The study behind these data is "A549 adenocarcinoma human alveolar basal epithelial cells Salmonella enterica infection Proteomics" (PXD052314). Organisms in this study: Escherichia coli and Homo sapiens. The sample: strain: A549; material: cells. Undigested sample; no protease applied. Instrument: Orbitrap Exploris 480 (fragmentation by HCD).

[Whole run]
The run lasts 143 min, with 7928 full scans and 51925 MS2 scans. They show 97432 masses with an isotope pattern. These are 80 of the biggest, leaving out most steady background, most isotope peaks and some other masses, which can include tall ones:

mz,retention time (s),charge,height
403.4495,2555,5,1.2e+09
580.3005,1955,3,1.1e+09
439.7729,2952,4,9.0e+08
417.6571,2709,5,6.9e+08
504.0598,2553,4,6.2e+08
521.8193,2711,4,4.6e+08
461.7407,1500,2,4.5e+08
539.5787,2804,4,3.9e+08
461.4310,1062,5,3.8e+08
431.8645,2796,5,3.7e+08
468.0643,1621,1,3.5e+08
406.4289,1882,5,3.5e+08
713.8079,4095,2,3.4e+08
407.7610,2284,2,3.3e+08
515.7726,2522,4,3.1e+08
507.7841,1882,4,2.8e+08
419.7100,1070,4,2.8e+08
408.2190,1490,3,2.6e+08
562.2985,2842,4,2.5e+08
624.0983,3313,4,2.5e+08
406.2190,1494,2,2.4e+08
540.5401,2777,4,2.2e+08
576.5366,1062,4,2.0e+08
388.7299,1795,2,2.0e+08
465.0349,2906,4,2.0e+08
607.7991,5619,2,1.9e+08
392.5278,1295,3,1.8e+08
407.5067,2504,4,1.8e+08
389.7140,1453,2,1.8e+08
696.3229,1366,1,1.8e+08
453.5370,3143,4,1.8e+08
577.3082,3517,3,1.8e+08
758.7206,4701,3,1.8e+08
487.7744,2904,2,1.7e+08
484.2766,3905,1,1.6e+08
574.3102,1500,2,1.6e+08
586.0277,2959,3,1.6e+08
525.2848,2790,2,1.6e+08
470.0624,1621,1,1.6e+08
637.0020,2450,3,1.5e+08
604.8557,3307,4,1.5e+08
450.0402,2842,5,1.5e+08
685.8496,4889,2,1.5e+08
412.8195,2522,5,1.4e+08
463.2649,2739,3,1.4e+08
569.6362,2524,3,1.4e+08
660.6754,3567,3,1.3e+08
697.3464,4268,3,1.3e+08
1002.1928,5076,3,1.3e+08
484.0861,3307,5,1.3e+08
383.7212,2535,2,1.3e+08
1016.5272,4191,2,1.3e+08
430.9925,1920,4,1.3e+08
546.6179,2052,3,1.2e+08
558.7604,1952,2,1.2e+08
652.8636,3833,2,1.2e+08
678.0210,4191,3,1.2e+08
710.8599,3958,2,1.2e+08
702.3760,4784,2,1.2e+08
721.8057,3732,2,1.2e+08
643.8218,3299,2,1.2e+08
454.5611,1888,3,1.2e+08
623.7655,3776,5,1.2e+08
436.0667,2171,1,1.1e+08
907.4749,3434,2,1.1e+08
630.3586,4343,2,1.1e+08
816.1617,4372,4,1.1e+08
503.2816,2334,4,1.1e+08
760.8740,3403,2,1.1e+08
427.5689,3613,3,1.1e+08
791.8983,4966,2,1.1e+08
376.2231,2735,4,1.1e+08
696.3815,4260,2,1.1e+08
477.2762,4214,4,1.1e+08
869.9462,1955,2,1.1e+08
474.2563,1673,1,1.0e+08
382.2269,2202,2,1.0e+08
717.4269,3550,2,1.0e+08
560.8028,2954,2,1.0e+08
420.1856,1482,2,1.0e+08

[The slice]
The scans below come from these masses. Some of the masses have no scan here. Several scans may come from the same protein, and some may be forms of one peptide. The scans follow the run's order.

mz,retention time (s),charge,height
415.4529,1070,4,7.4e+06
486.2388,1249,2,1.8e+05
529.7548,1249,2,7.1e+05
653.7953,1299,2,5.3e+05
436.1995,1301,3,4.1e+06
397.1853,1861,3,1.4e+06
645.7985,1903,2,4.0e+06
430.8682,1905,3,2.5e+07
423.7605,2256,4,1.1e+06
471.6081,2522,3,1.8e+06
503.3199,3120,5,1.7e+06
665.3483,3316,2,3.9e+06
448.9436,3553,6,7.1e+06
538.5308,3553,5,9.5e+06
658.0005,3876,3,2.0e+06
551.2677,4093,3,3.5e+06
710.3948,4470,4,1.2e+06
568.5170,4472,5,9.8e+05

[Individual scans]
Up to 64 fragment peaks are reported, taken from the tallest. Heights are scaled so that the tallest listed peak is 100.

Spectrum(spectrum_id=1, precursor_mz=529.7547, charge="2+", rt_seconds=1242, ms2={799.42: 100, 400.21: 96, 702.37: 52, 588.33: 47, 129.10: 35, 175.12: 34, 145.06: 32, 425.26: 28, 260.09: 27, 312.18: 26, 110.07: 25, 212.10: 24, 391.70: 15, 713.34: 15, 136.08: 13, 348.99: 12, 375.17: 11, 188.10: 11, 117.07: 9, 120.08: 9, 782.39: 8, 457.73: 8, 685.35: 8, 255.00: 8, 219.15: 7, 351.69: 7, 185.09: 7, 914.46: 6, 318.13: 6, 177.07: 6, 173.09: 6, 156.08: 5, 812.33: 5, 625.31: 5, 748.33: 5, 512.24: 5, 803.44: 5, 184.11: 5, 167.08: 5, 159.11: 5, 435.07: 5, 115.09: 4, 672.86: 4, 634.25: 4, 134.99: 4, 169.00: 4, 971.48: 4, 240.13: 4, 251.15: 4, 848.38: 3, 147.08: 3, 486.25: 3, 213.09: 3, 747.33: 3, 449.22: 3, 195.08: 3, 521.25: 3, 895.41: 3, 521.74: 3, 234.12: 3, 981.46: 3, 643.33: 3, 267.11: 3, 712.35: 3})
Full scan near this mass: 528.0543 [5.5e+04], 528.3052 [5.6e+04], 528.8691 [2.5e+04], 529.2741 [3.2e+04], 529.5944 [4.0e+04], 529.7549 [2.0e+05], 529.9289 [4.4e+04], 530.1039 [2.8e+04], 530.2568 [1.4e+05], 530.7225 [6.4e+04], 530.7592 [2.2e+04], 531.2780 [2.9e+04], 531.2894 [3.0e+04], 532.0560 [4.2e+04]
Peptide candidates: {"SGDPNYLHR": "firm, 99%"}
Explained peaks:
175.12	y1 +R
312.18	y2 +H
425.26	y3 +L
588.33	y4 +Y
702.37	y5 +N
351.69	y5++
799.42	y6 +P
400.21	y6++
457.73	y7++ +D
971.48	y8 +G
145.06	b2 +SG
260.09	b3 +D
634.25	b6 +PNY
747.33	b7 +L
685.35	y5-NH3
782.39	y6-NH3
391.70	y6-NH3++
449.22	y7-NH3++
117.07	a2
184.11	int. PN-CO
185.09	int. DP-CO
212.10	int. PN
213.09	int. DP
251.15	int. LH
375.17	int. PNY
625.31	int. PNYLH
110.07	imm H
136.08	imm Y

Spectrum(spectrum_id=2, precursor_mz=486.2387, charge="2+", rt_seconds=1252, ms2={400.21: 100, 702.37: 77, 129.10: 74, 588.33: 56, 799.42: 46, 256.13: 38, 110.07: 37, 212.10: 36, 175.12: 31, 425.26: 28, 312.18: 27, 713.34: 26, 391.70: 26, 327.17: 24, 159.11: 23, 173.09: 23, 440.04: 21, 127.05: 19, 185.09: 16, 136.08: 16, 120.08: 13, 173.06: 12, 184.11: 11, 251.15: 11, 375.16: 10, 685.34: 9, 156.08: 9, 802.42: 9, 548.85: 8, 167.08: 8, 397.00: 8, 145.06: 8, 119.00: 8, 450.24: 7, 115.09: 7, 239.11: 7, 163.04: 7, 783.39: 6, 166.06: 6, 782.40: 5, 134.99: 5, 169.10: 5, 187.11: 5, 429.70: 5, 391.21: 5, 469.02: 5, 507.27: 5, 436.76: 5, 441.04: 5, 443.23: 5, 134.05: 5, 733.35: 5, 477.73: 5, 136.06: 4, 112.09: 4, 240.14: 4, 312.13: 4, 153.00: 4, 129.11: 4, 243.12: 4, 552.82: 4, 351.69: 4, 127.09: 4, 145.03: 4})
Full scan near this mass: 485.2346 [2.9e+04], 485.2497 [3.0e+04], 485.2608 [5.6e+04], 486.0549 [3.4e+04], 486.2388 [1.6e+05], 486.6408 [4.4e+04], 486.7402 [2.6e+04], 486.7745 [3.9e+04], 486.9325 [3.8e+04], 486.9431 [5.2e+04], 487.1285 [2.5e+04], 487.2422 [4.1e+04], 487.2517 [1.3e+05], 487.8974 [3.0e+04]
Relative to scan 1, the neutral mass is about 87.03 Da lighter. Recurring here: scan 1's y1, y2, y3, y4, y5, y5++, y6 and y6++. Shifted by that mass: that scan's b3 to 173.06 (b2 here).
Peptide candidates: {"GDPNYLHR": "firm, 99%"}
Explained peaks:
175.12	y1 +R
312.18	y2 +H
425.26	y3 +L
588.33	y4 +Y
702.37	y5 +N
351.69	y5++
799.42	y6 +P
400.21	y6++
173.06	b2 +GD
685.34	y5-NH3
782.40	y6-NH3
391.70	y6-NH3++
145.06	a2
477.73	p-NH3++
184.11	int. PN-CO
212.10	int. PN
251.15	int. LH
110.07	imm H
112.09	imm R-NH3
129.11	imm R
136.08	imm Y

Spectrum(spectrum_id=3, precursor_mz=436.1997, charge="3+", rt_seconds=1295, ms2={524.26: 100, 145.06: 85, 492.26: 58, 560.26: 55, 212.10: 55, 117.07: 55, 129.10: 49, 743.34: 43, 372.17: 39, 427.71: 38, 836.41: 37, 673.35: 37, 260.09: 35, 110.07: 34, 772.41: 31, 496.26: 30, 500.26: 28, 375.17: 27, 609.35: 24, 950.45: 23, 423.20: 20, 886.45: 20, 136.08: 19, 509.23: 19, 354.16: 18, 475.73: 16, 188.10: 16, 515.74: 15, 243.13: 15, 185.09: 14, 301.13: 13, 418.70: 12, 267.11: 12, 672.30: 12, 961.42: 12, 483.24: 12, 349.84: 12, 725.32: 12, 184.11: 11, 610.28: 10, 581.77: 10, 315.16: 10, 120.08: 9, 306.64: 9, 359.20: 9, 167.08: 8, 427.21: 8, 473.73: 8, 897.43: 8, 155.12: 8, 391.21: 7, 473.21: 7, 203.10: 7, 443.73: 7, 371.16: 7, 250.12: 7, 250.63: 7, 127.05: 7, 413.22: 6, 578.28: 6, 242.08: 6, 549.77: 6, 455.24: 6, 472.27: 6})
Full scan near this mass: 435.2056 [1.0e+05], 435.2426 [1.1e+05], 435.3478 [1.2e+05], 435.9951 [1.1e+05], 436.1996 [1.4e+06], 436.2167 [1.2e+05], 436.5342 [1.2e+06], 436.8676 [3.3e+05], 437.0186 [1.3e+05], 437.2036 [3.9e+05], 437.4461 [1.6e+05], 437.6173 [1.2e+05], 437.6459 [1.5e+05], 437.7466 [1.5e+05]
Compared with scan 1, the neutral mass is about 248.08 Da heavier. Shared peaks include scan 1's b2 and b3. Shifted by that mass: scan 1's y1 to 423.20 (y3 here), y2 to 560.26 (y4 here), y3 to 673.35 (y5 here), y4 to 836.41 (y6 here), y5 to 950.45 (y7 here).
Peptide candidates: {"SGDPNYLHRM(ox)T": "firm, 99%"}
Explained peaks:
423.20	y3 +RM(ox)T
212.10	y3++
560.26	y4 +H
673.35	y5 +L
836.41	y6 +Y
950.45	y7 +N
475.73	y7++
524.26	y8++ +P
349.84	y8+++
581.77	y9++ +D
610.28	y10++ +G
145.06	b2 +SG
260.09	b3 +D
203.10	y2-CH4SO
359.20	y3-CH4SO
496.26	y4-CH4SO
609.35	y5-CH4SO
772.41	y6-CH4SO
886.45	y7-CH4SO
443.73	y7-CH4SO++
492.26	y8-CH4SO++
515.74	y8-NH3++
549.77	y9-CH4SO++
578.28	y10-CH4SO++
127.05	b2-H2O
242.08	b3-H2O
117.07	a2
375.17	int. PNY
110.07	imm H
136.08	imm Y

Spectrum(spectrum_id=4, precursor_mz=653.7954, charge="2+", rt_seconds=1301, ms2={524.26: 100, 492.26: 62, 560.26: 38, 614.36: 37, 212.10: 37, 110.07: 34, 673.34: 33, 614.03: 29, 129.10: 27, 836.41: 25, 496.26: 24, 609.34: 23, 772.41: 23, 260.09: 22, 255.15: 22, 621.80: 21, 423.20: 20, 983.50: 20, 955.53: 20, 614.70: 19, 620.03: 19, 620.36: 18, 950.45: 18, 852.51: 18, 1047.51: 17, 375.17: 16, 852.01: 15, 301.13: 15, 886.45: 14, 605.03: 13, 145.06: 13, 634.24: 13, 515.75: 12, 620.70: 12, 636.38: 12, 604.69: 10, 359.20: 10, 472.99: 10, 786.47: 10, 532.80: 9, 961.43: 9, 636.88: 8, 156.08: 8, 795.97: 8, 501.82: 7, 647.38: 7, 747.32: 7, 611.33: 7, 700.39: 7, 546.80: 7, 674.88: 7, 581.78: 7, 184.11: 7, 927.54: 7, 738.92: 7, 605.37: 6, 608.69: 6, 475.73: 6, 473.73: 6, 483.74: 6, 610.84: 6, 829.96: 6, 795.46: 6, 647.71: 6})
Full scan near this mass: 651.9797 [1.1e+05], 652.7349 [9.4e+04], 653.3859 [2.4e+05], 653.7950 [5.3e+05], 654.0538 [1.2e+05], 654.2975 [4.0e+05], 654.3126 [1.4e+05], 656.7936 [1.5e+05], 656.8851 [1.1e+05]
Same neutral mass as scan 3, at another charge and at about the same time. Recurring here: scan 3's y3, y4, y5, y6, y7, y7++, y8++ and y9++.
Peptide candidates: {"SGDPNYLHRM(ox)T": "firm, 99%"}
Explained peaks:
423.20	y3 +RM(ox)T
560.26	y4 +H
673.34	y5 +L
836.41	y6 +Y
950.45	y7 +N
475.73	y7++
1047.51	y8 +P
524.26	y8++
581.78	y9++ +D
145.06	b2 +SG
260.09	b3 +D
634.24	b6 +PNY
359.20	y3-CH4SO
496.26	y4-CH4SO
609.34	y5-CH4SO
772.41	y6-CH4SO
886.45	y7-CH4SO
983.50	y8-CH4SO
492.26	y8-CH4SO++
515.75	y8-NH3++
621.80	p-CH4SO++
375.17	int. PNY
110.07	imm H

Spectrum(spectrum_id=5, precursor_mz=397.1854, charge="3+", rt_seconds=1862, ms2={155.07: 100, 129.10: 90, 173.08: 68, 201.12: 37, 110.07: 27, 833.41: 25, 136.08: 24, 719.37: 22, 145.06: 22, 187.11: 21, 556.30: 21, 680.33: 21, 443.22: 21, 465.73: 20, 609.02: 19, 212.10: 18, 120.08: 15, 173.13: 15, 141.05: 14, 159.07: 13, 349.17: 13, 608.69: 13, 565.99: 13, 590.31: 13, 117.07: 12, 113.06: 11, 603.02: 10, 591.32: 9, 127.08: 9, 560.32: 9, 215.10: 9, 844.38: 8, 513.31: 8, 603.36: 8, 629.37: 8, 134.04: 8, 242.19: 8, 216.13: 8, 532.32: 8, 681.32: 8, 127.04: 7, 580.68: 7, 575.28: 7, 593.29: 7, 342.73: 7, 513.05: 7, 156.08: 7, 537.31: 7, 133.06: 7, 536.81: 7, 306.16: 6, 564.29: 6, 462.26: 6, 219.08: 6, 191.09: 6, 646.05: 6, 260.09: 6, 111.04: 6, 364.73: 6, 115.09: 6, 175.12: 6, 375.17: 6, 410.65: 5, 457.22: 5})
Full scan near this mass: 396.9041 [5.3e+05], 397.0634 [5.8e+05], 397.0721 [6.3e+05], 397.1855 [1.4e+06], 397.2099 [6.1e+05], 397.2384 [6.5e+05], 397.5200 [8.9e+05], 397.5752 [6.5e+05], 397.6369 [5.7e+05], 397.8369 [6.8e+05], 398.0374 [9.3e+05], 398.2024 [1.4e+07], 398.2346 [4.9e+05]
Relative to scan 1, the neutral mass is about 131.04 Da heavier. Shared peaks include scan 1's b2 and b3. Moved by the same mass: scan 1's y1 to 306.16 (y2 here), y2 to 443.22 (y3 here), y3 to 556.30 (y4 here), y4 to 719.37 (y5 here), y5 to 833.41 (y6 here).
Peptide candidates: {"SGDPNYLHRM": "firm, 99%"}
Explained peaks:
306.16	y2 +RM
443.22	y3 +H
556.30	y4 +L
719.37	y5 +Y
833.41	y6 +N
465.73	y7++ +P
145.06	b2 +SG
260.09	b3 +D
457.22	y7-NH3++
117.07	a2
375.17	int. PNY
110.07	imm H
136.08	imm Y

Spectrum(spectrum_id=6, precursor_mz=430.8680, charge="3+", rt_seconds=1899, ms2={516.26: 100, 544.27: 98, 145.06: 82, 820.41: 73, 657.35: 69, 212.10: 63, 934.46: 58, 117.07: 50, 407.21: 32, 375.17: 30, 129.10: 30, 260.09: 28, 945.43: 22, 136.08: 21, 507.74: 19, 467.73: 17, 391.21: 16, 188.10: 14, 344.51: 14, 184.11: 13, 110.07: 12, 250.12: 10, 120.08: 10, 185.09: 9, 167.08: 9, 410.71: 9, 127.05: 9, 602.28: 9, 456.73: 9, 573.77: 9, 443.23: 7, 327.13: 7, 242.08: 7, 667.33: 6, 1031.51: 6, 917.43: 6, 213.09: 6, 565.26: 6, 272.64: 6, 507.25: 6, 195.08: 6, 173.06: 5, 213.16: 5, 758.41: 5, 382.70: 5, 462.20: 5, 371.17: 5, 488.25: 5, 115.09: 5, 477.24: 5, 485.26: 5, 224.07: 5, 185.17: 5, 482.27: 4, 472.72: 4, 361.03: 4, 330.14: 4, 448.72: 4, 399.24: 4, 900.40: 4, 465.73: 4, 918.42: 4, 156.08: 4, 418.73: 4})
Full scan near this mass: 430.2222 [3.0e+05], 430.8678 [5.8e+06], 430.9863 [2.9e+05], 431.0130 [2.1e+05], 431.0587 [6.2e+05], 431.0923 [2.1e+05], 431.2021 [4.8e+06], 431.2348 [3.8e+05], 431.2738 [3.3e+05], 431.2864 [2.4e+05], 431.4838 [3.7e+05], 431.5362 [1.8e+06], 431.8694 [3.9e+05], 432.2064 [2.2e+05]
Relative to scan 4, this peptide measures about 15.99 Da lighter. Shared peaks include that scan's b2 and b3. Moved by the same mass: that scan's y3 to 407.21, y4 to 544.27, y5 to 657.35, y6 to 820.41, y7 to 934.46.
Peptide candidates: {"SGDPNYLHRMT": "firm, 99%"}
Explained peaks:
407.21	y3 +RMT
544.27	y4 +H
272.64	y4++
657.35	y5 +L
820.41	y6 +Y
410.71	y6++
934.46	y7 +N
467.73	y7++
1031.51	y8 +P
516.26	y8++
344.51	y8+++
573.77	y9++ +D
602.28	y10++ +G
145.06	b2 +SG
260.09	b3 +D
917.43	y7-NH3
507.25	y8-H2O++
507.74	y8-NH3++
127.05	b2-H2O
242.08	b3-H2O
117.07	a2
173.06	int. GD
184.11	int. PN-CO
185.09	int. DP-CO
212.10	int. PN
213.09	int. DP
327.13	int. DPN
375.17	int. PNY
488.25	int. PNYL
110.07	imm H
136.08	imm Y

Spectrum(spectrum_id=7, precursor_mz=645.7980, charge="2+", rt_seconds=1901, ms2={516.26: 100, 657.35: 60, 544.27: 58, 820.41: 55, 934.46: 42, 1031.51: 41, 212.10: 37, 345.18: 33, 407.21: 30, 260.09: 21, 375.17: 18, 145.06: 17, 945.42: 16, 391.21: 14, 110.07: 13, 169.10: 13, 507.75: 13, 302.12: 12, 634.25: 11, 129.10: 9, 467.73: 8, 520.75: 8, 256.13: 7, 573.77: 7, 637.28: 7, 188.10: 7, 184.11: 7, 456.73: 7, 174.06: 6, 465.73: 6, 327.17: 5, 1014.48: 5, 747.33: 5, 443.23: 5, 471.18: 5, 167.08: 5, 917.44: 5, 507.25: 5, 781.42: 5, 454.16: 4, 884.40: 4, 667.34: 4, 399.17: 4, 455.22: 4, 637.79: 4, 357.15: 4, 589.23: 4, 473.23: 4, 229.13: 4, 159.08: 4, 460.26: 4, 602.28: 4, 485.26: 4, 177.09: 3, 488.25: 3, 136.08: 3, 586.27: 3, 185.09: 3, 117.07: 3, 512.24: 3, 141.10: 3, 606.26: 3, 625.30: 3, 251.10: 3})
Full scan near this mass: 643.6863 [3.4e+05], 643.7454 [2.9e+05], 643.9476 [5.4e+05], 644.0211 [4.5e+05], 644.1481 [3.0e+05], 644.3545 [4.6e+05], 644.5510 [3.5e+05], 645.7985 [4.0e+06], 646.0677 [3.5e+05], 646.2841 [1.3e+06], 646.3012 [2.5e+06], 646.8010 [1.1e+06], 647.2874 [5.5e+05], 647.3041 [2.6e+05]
The same neutral mass as scan 6, at another charge and at about the same time. The peaks in common include that scan's y5, y6, y7, y7++, y8, y8++, y9++ and y10++.
Peptide candidates: {"SGDPNYLHRMT": "firm, 99%"}
Explained peaks:
251.10	y2 +MT
407.21	y3 +R
544.27	y4 +H
657.35	y5 +L
820.41	y6 +Y
934.46	y7 +N
467.73	y7++
1031.51	y8 +P
516.26	y8++
573.77	y9++ +D
602.28	y10++ +G
145.06	b2 +SG
260.09	b3 +D
357.15	b4 +P
634.25	b6 +NY
747.33	b7 +L
884.40	b8 +H
520.75	b9++ +R
586.27	b10++ +M
917.44	y7-NH3
1014.48	y8-NH3
507.25	y8-H2O++
507.75	y8-NH3++
454.16	b5-NH3
512.24	b9-NH3++
117.07	a2
606.26	a6
637.28	p-NH3++
184.11	int. PN-CO
212.10	int. PN
375.17	int. PNY
488.25	int. PNYL
625.30	int. PNYLH
110.07	imm H
136.08	imm Y

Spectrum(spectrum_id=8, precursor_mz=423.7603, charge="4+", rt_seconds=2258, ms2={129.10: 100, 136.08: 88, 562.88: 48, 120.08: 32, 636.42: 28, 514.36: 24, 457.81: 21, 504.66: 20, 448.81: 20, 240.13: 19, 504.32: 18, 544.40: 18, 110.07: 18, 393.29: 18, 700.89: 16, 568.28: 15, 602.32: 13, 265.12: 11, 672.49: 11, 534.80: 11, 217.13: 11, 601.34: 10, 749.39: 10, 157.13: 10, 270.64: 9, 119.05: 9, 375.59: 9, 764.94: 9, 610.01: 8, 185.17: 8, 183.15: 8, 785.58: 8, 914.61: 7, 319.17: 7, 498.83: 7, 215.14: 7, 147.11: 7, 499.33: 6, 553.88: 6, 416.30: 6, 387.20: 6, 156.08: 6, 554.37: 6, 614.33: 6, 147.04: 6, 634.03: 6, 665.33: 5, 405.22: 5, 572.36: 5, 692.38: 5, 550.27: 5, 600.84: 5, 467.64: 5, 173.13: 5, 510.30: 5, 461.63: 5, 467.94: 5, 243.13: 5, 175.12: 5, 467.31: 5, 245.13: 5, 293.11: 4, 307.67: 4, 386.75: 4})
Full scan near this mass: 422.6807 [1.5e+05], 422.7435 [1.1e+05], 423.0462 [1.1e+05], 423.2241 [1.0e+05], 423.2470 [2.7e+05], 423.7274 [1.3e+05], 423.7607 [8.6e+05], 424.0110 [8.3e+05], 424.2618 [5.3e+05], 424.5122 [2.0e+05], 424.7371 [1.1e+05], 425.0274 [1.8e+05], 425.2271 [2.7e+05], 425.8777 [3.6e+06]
Peptide candidates: {"YEKFPLELKKRLK": "firm, 99%"}
Explained peaks:
147.11	y1 +K
416.30	y3 +RL
544.40	y4 +K
672.49	y5 +K
785.58	y6 +L
393.29	y6++
914.61	y7 +E
457.81	y7++
514.36	y8++ +L
562.88	y9++ +P
375.59	y9+++
636.42	y10++ +F
467.31	y11+++ +K
293.11	b2 +YE
568.28	b4 +KF
665.33	b5 +P
129.10	y1-H2O
448.81	y7-H2O++
553.88	y9-H2O++
554.37	y9-NH3++
550.27	b4-H2O
265.12	a2
215.14	int. LE-CO
217.13	int. FP-CO
243.13	int. LE
245.13	int. FP
499.33	int. ELKK
120.08	imm F
136.08	imm Y
467.64	y11+++ M+1

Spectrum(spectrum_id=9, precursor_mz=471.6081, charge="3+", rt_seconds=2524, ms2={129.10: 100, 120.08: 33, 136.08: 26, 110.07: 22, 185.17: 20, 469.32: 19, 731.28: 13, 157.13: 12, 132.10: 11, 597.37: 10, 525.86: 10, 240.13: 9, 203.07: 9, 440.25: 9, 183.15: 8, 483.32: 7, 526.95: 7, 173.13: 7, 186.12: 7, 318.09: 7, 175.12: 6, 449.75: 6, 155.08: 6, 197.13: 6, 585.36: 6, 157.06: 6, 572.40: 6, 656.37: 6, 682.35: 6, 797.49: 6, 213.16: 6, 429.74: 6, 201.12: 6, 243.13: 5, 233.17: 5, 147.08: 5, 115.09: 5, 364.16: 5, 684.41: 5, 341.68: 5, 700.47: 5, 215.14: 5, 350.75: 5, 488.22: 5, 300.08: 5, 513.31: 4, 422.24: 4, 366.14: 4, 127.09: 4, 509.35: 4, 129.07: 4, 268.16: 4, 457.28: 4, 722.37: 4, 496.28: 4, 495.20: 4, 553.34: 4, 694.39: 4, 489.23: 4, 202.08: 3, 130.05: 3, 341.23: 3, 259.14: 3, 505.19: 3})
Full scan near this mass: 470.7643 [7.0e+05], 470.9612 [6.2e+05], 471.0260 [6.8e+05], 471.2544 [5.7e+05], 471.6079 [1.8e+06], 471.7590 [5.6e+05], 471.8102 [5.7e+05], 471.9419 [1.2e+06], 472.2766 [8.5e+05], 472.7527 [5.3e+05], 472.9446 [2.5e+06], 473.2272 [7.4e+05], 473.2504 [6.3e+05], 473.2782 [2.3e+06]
Peptide candidates: {"KSLQKIGPILDNS": "good, 90%"}
Explained peaks:
457.28	b4
585.36	b5 +K
483.32	b9++
597.37	b11++ +LD
202.08	y2-H2O
203.07	y2-NH3
318.09	y3-NH3
440.25	b4-NH3

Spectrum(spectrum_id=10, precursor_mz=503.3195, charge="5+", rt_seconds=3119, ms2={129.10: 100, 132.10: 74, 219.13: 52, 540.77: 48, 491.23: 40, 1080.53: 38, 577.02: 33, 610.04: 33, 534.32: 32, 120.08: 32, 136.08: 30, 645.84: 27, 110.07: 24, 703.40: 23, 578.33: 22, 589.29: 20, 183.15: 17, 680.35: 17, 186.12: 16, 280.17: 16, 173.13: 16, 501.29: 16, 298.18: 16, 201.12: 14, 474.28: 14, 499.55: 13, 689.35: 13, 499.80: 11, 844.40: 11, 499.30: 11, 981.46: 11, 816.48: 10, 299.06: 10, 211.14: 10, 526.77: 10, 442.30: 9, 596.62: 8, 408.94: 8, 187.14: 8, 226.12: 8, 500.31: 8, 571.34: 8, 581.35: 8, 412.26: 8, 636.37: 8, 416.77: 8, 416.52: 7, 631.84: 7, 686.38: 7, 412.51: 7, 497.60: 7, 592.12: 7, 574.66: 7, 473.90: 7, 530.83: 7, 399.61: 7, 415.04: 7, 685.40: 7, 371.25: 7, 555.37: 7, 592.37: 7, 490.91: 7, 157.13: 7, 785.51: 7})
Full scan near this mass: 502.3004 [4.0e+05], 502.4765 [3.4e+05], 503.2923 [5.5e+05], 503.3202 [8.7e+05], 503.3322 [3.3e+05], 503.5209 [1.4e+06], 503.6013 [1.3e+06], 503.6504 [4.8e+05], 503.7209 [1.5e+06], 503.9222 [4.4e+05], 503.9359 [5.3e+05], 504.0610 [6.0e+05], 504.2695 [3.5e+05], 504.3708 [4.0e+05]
Peptide candidates: {"KLTRLKKLFLVNNKISKIENL": "tentative, 60%"}
Explained peaks:
132.10	y1 +L
703.40	y6
816.48	y7 +I
636.37	y11++
685.40	y6-H2O
686.38	y6-NH3
578.33	y10-NH3++
120.08	imm F

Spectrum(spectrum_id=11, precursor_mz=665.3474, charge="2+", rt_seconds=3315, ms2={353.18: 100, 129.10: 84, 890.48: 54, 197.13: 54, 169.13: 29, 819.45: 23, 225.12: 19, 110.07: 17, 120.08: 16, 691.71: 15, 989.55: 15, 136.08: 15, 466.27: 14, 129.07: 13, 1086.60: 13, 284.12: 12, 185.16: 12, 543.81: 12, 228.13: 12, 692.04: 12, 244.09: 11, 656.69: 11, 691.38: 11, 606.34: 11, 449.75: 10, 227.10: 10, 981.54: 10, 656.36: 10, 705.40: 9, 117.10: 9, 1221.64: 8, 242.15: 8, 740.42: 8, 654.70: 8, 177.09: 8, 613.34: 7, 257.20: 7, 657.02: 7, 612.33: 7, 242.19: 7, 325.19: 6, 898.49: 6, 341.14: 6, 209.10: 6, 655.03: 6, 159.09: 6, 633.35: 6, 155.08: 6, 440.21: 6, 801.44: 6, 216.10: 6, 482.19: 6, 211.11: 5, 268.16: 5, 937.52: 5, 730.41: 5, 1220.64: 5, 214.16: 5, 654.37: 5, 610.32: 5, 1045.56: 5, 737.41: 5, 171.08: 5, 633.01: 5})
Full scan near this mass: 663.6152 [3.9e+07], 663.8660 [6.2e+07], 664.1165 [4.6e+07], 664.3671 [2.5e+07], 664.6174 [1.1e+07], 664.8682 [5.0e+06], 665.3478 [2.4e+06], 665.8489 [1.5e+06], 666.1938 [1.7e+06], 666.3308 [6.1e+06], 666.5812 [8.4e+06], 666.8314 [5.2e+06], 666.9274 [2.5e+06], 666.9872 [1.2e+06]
Peptide candidates: {"AGDPVANVRFNVA": "firm, 99%"}
Explained peaks:
606.34	y5
705.40	y6 +V
819.45	y7 +N
890.48	y8 +A
989.55	y9 +V
1086.60	y10 +P
543.81	y10++
129.07	b2 +AG
244.09	b3 +D
341.14	b4 +P
440.21	b5 +V
216.10	a3
268.16	int. PVA
120.08	imm F

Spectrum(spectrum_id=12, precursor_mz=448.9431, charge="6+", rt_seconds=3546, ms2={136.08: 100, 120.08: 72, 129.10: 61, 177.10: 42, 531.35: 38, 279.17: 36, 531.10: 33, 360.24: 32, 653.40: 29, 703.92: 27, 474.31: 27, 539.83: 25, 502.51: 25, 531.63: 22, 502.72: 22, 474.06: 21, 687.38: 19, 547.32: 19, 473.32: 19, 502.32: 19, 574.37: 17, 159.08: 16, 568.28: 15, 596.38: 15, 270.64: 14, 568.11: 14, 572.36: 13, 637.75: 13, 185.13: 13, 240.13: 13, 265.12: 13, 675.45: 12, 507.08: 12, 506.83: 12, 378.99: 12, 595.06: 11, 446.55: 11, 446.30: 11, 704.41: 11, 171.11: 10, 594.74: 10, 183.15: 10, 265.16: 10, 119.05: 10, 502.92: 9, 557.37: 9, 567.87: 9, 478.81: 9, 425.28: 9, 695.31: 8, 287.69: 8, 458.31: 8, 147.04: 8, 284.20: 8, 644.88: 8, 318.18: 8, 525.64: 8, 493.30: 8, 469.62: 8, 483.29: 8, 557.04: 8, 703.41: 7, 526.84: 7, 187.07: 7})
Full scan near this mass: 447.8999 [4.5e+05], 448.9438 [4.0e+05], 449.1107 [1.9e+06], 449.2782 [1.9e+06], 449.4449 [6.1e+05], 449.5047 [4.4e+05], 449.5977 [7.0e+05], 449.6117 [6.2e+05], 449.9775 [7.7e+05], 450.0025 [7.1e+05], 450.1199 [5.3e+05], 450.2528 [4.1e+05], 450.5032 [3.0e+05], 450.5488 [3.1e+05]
Peptide candidates: {"YEKFPLELKKRLKKLAETLGRK": "good, 90%"}
Explained peaks:
360.24	y3 +GRK
473.32	y4 +L
574.37	y5 +T
287.69	y5++
703.41	y6 +E
572.36	y10++
557.04	y14+++
637.75	y16+++ +EL
675.45	y17+++ +L
568.28	b4
129.10	y1-H2O
279.17	y5-NH3++
265.12	a2
120.08	imm F
136.08	imm Y
557.37	y14+++ M+1

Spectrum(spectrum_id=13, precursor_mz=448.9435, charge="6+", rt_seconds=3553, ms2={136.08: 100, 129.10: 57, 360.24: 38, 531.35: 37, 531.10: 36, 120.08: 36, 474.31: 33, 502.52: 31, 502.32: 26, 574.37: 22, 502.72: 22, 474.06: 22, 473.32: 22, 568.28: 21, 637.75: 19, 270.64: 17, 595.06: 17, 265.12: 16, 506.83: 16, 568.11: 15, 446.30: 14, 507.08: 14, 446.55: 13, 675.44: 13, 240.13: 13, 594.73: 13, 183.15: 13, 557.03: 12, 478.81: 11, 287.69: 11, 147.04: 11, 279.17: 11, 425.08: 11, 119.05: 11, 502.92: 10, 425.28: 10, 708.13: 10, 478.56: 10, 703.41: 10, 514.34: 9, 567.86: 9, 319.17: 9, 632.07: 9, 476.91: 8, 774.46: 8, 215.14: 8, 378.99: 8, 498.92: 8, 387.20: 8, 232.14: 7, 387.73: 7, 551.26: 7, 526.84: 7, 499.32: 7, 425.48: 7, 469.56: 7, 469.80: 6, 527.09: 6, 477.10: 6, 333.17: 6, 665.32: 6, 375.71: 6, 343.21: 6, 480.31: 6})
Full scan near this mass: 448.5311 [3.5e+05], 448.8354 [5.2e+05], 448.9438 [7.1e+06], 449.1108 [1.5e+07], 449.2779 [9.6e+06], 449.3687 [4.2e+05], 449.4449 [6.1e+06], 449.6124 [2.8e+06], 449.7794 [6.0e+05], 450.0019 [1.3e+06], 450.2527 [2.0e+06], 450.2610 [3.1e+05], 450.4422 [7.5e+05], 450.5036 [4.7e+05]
Same precursor as scan 12 and at about the same time. The peaks in common include that scan's y3, y4, y5, y5++, y6, y14+++, y16+++ and y17+++.
Peptide candidates: {"YEKFPLELKKRLKKLAETLGRK": "firm, 99%"}
Explained peaks:
360.24	y3 +GRK
473.32	y4 +L
574.37	y5 +T
287.69	y5++
703.41	y6 +E
774.46	y7 +A
387.73	y7++
514.34	y13+++
557.03	y14+++ +K
594.73	y15+++ +L
637.75	y16+++ +E
675.44	y17+++ +L
568.28	b4
333.17	b5++ +P
129.10	y1-H2O
343.21	y3-NH3
279.17	y5-NH3++
265.12	a2
499.32	int. ELKK
120.08	imm F
136.08	imm Y
595.06	y15+++ M+1

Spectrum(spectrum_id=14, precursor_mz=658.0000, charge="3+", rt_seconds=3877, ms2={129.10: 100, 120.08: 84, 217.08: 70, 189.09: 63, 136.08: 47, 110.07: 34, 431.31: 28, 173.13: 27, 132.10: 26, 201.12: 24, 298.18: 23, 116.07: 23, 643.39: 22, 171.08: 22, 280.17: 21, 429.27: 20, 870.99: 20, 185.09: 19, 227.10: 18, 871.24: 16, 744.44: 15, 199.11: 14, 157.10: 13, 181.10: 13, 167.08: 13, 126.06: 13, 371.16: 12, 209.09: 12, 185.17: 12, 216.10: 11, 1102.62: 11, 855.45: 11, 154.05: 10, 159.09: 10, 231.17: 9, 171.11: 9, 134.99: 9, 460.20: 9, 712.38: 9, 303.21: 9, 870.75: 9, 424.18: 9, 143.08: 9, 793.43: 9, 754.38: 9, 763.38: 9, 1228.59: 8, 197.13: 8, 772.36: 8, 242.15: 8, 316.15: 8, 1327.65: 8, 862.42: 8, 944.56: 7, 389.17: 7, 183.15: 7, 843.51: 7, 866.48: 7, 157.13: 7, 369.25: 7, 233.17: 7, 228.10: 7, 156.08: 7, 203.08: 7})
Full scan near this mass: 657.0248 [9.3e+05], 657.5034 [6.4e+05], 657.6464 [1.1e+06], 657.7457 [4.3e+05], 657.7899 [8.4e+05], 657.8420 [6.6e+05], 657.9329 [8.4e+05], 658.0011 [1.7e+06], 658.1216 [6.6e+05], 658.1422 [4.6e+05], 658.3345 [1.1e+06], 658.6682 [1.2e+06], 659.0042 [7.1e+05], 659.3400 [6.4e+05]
Peptide candidates: {"SEVCGQDITTKHMLPTVL": "good, 90%"}
Explained peaks:
132.10	y1 +L
231.17	y2 +V
429.27	y4 +PT
217.08	b2 +SE
316.15	b3 +V
772.36	b14++
862.42	b16-H2O++
189.09	a2
280.17	int. PTV-H2O
298.18	int. PTV
110.07	imm H

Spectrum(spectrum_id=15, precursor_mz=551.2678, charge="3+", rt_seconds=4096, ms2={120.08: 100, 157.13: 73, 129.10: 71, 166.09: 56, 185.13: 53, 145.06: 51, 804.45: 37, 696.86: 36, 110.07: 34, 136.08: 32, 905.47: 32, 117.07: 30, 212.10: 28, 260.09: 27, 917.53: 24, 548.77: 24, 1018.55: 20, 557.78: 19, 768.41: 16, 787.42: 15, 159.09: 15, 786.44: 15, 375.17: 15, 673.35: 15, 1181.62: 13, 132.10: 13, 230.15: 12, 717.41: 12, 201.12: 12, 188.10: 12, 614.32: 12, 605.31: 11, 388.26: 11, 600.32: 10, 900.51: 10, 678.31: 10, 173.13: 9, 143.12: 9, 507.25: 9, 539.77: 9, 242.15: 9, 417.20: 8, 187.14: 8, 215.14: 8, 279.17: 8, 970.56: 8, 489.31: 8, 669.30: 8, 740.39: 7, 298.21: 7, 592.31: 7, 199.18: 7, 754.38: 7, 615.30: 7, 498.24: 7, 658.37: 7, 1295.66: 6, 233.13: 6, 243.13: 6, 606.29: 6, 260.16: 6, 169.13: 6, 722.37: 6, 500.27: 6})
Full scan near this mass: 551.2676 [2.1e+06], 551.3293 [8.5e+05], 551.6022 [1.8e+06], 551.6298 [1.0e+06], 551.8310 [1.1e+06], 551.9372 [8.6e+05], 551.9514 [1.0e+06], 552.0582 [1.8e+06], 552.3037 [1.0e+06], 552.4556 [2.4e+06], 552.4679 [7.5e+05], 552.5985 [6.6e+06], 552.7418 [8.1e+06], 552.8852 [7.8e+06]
Relative to scan 6, this peptide measures about 361.20 Da heavier. The peaks in common include that scan's b2 and b3. Shifted by that mass: that scan's y3 to 768.41 (y6 here), y4 to 905.47 (y7 here), y5 to 1018.55 (y8 here), y6 to 1181.62 (y9 here), y7 to 1295.66 (y10 here).
Peptide candidates: {"SGDPNYLHRMTTLF": "firm, 99%"}
Explained peaks:
166.09	y1 +F
279.17	y2 +L
768.41	y6
905.47	y7 +H
1018.55	y8 +L
1181.62	y9 +Y
1295.66	y10 +N
696.86	y11++ +P
754.38	y12++ +D
145.06	b2 +SG
260.09	b3 +D
678.31	b12-H2O++
117.07	a2
187.14	int. TL-CO
212.10	int. PN
215.14	int. TL
375.17	int. PNY
110.07	imm H
120.08	imm F
136.08	imm Y

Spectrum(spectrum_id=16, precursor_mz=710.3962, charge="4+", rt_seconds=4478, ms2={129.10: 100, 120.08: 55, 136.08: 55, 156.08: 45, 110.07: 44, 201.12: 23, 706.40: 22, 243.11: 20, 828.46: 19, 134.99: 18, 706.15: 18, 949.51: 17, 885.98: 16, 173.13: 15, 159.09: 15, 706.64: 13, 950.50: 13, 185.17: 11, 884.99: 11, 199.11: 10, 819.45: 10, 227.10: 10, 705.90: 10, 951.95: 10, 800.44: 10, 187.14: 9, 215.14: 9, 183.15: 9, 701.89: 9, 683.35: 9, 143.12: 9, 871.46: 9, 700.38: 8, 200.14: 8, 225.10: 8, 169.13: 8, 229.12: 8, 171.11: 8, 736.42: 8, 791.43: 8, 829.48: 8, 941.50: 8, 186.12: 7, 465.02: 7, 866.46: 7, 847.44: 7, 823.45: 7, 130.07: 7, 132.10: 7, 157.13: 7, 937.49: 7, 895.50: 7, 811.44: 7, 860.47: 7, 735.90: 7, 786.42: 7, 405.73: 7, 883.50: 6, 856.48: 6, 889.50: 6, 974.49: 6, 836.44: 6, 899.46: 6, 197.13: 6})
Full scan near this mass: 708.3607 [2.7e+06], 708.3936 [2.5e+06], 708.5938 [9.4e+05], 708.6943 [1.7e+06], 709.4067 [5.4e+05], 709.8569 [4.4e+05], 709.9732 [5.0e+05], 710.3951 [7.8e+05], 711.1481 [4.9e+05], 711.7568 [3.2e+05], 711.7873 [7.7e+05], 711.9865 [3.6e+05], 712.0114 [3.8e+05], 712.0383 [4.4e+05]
Peptide candidates: {"QSNRLTKIEGLQNLVNLRELYLSH": "good, 90%"}
Explained peaks:
156.08	y1 +H
243.11	y2 +S
735.90	y12++
856.48	y14++ +LQ
884.99	y15++ +G
949.51	y16++ +E
700.38	b6
828.46	b7 +K
736.42	b19+++
225.10	y2-H2O
899.46	y7-H2O
791.43	y13-NH3++
683.35	b6-NH3
811.44	b7-NH3
405.73	b7-H2O++
705.90	p-H2O++++
706.15	p-NH3++++
110.07	imm H
136.08	imm Y
706.40	p-NH3++++ M+1
706.64	p-NH3++++ M+2

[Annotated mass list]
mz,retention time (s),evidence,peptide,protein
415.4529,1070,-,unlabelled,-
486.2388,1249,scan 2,GDPNYLHR,PPP2R1A
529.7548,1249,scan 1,SGDPNYLHR,PPP2R1A
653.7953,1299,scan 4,SGDPNYLHRM(ox)T,PPP2R1A
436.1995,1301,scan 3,SGDPNYLHRM(ox)T,PPP2R1A
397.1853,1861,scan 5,SGDPNYLHRM,PPP2R1A
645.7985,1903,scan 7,SGDPNYLHRMT,PPP2R1A
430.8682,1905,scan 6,SGDPNYLHRMT,PPP2R1A
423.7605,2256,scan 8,YEKFPLELKKRLK,LIMS1 (or a close relative)
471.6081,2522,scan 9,KSLQKIGPILDNS,PPP2R1A
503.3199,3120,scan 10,KLTRLKKLFLVNNKISKIENL (uncertain),"PPP1R7, if the peptide is right"
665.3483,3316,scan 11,AGDPVANVRFNVA,PPP2R1A
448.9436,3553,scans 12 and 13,YEKFPLELKKRLKKLAETLGRK,LIMS1
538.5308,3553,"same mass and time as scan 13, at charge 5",YEKFPLELKKRLKKLAETLGRK,LIMS1
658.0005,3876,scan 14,SEVCGQDITTKHMLPTVL,PPP2R1A
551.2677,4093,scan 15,SGDPNYLHRMTTLF,PPP2R1A
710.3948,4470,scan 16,QSNRLTKIEGLQNLVNLRELYLSH,PPP1R7
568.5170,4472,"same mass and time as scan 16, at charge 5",QSNRLTKIEGLQNLVNLRELYLSH,PPP1R7

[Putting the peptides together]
- Scans 1, 2, 3, 4, 5, 6, 7, 9, 11, 14 and 15: 8 peptides of Serine/threonine-protein phosphatase 2A 65 kDa regulatory subunit A alpha isoform (PPP2R1A, P30153). These scans cover residues 490-503, 509-526 and 529-554 of its 589 residues.
- Scans 8, 12 and 13: 2 peptides of LIM and senescent cell antigen-like-containing domain protein 1 (LIMS1, P48059). These scans cover residues 304-325 of its 325 residues. 1 of the peptides could also come from a close relative.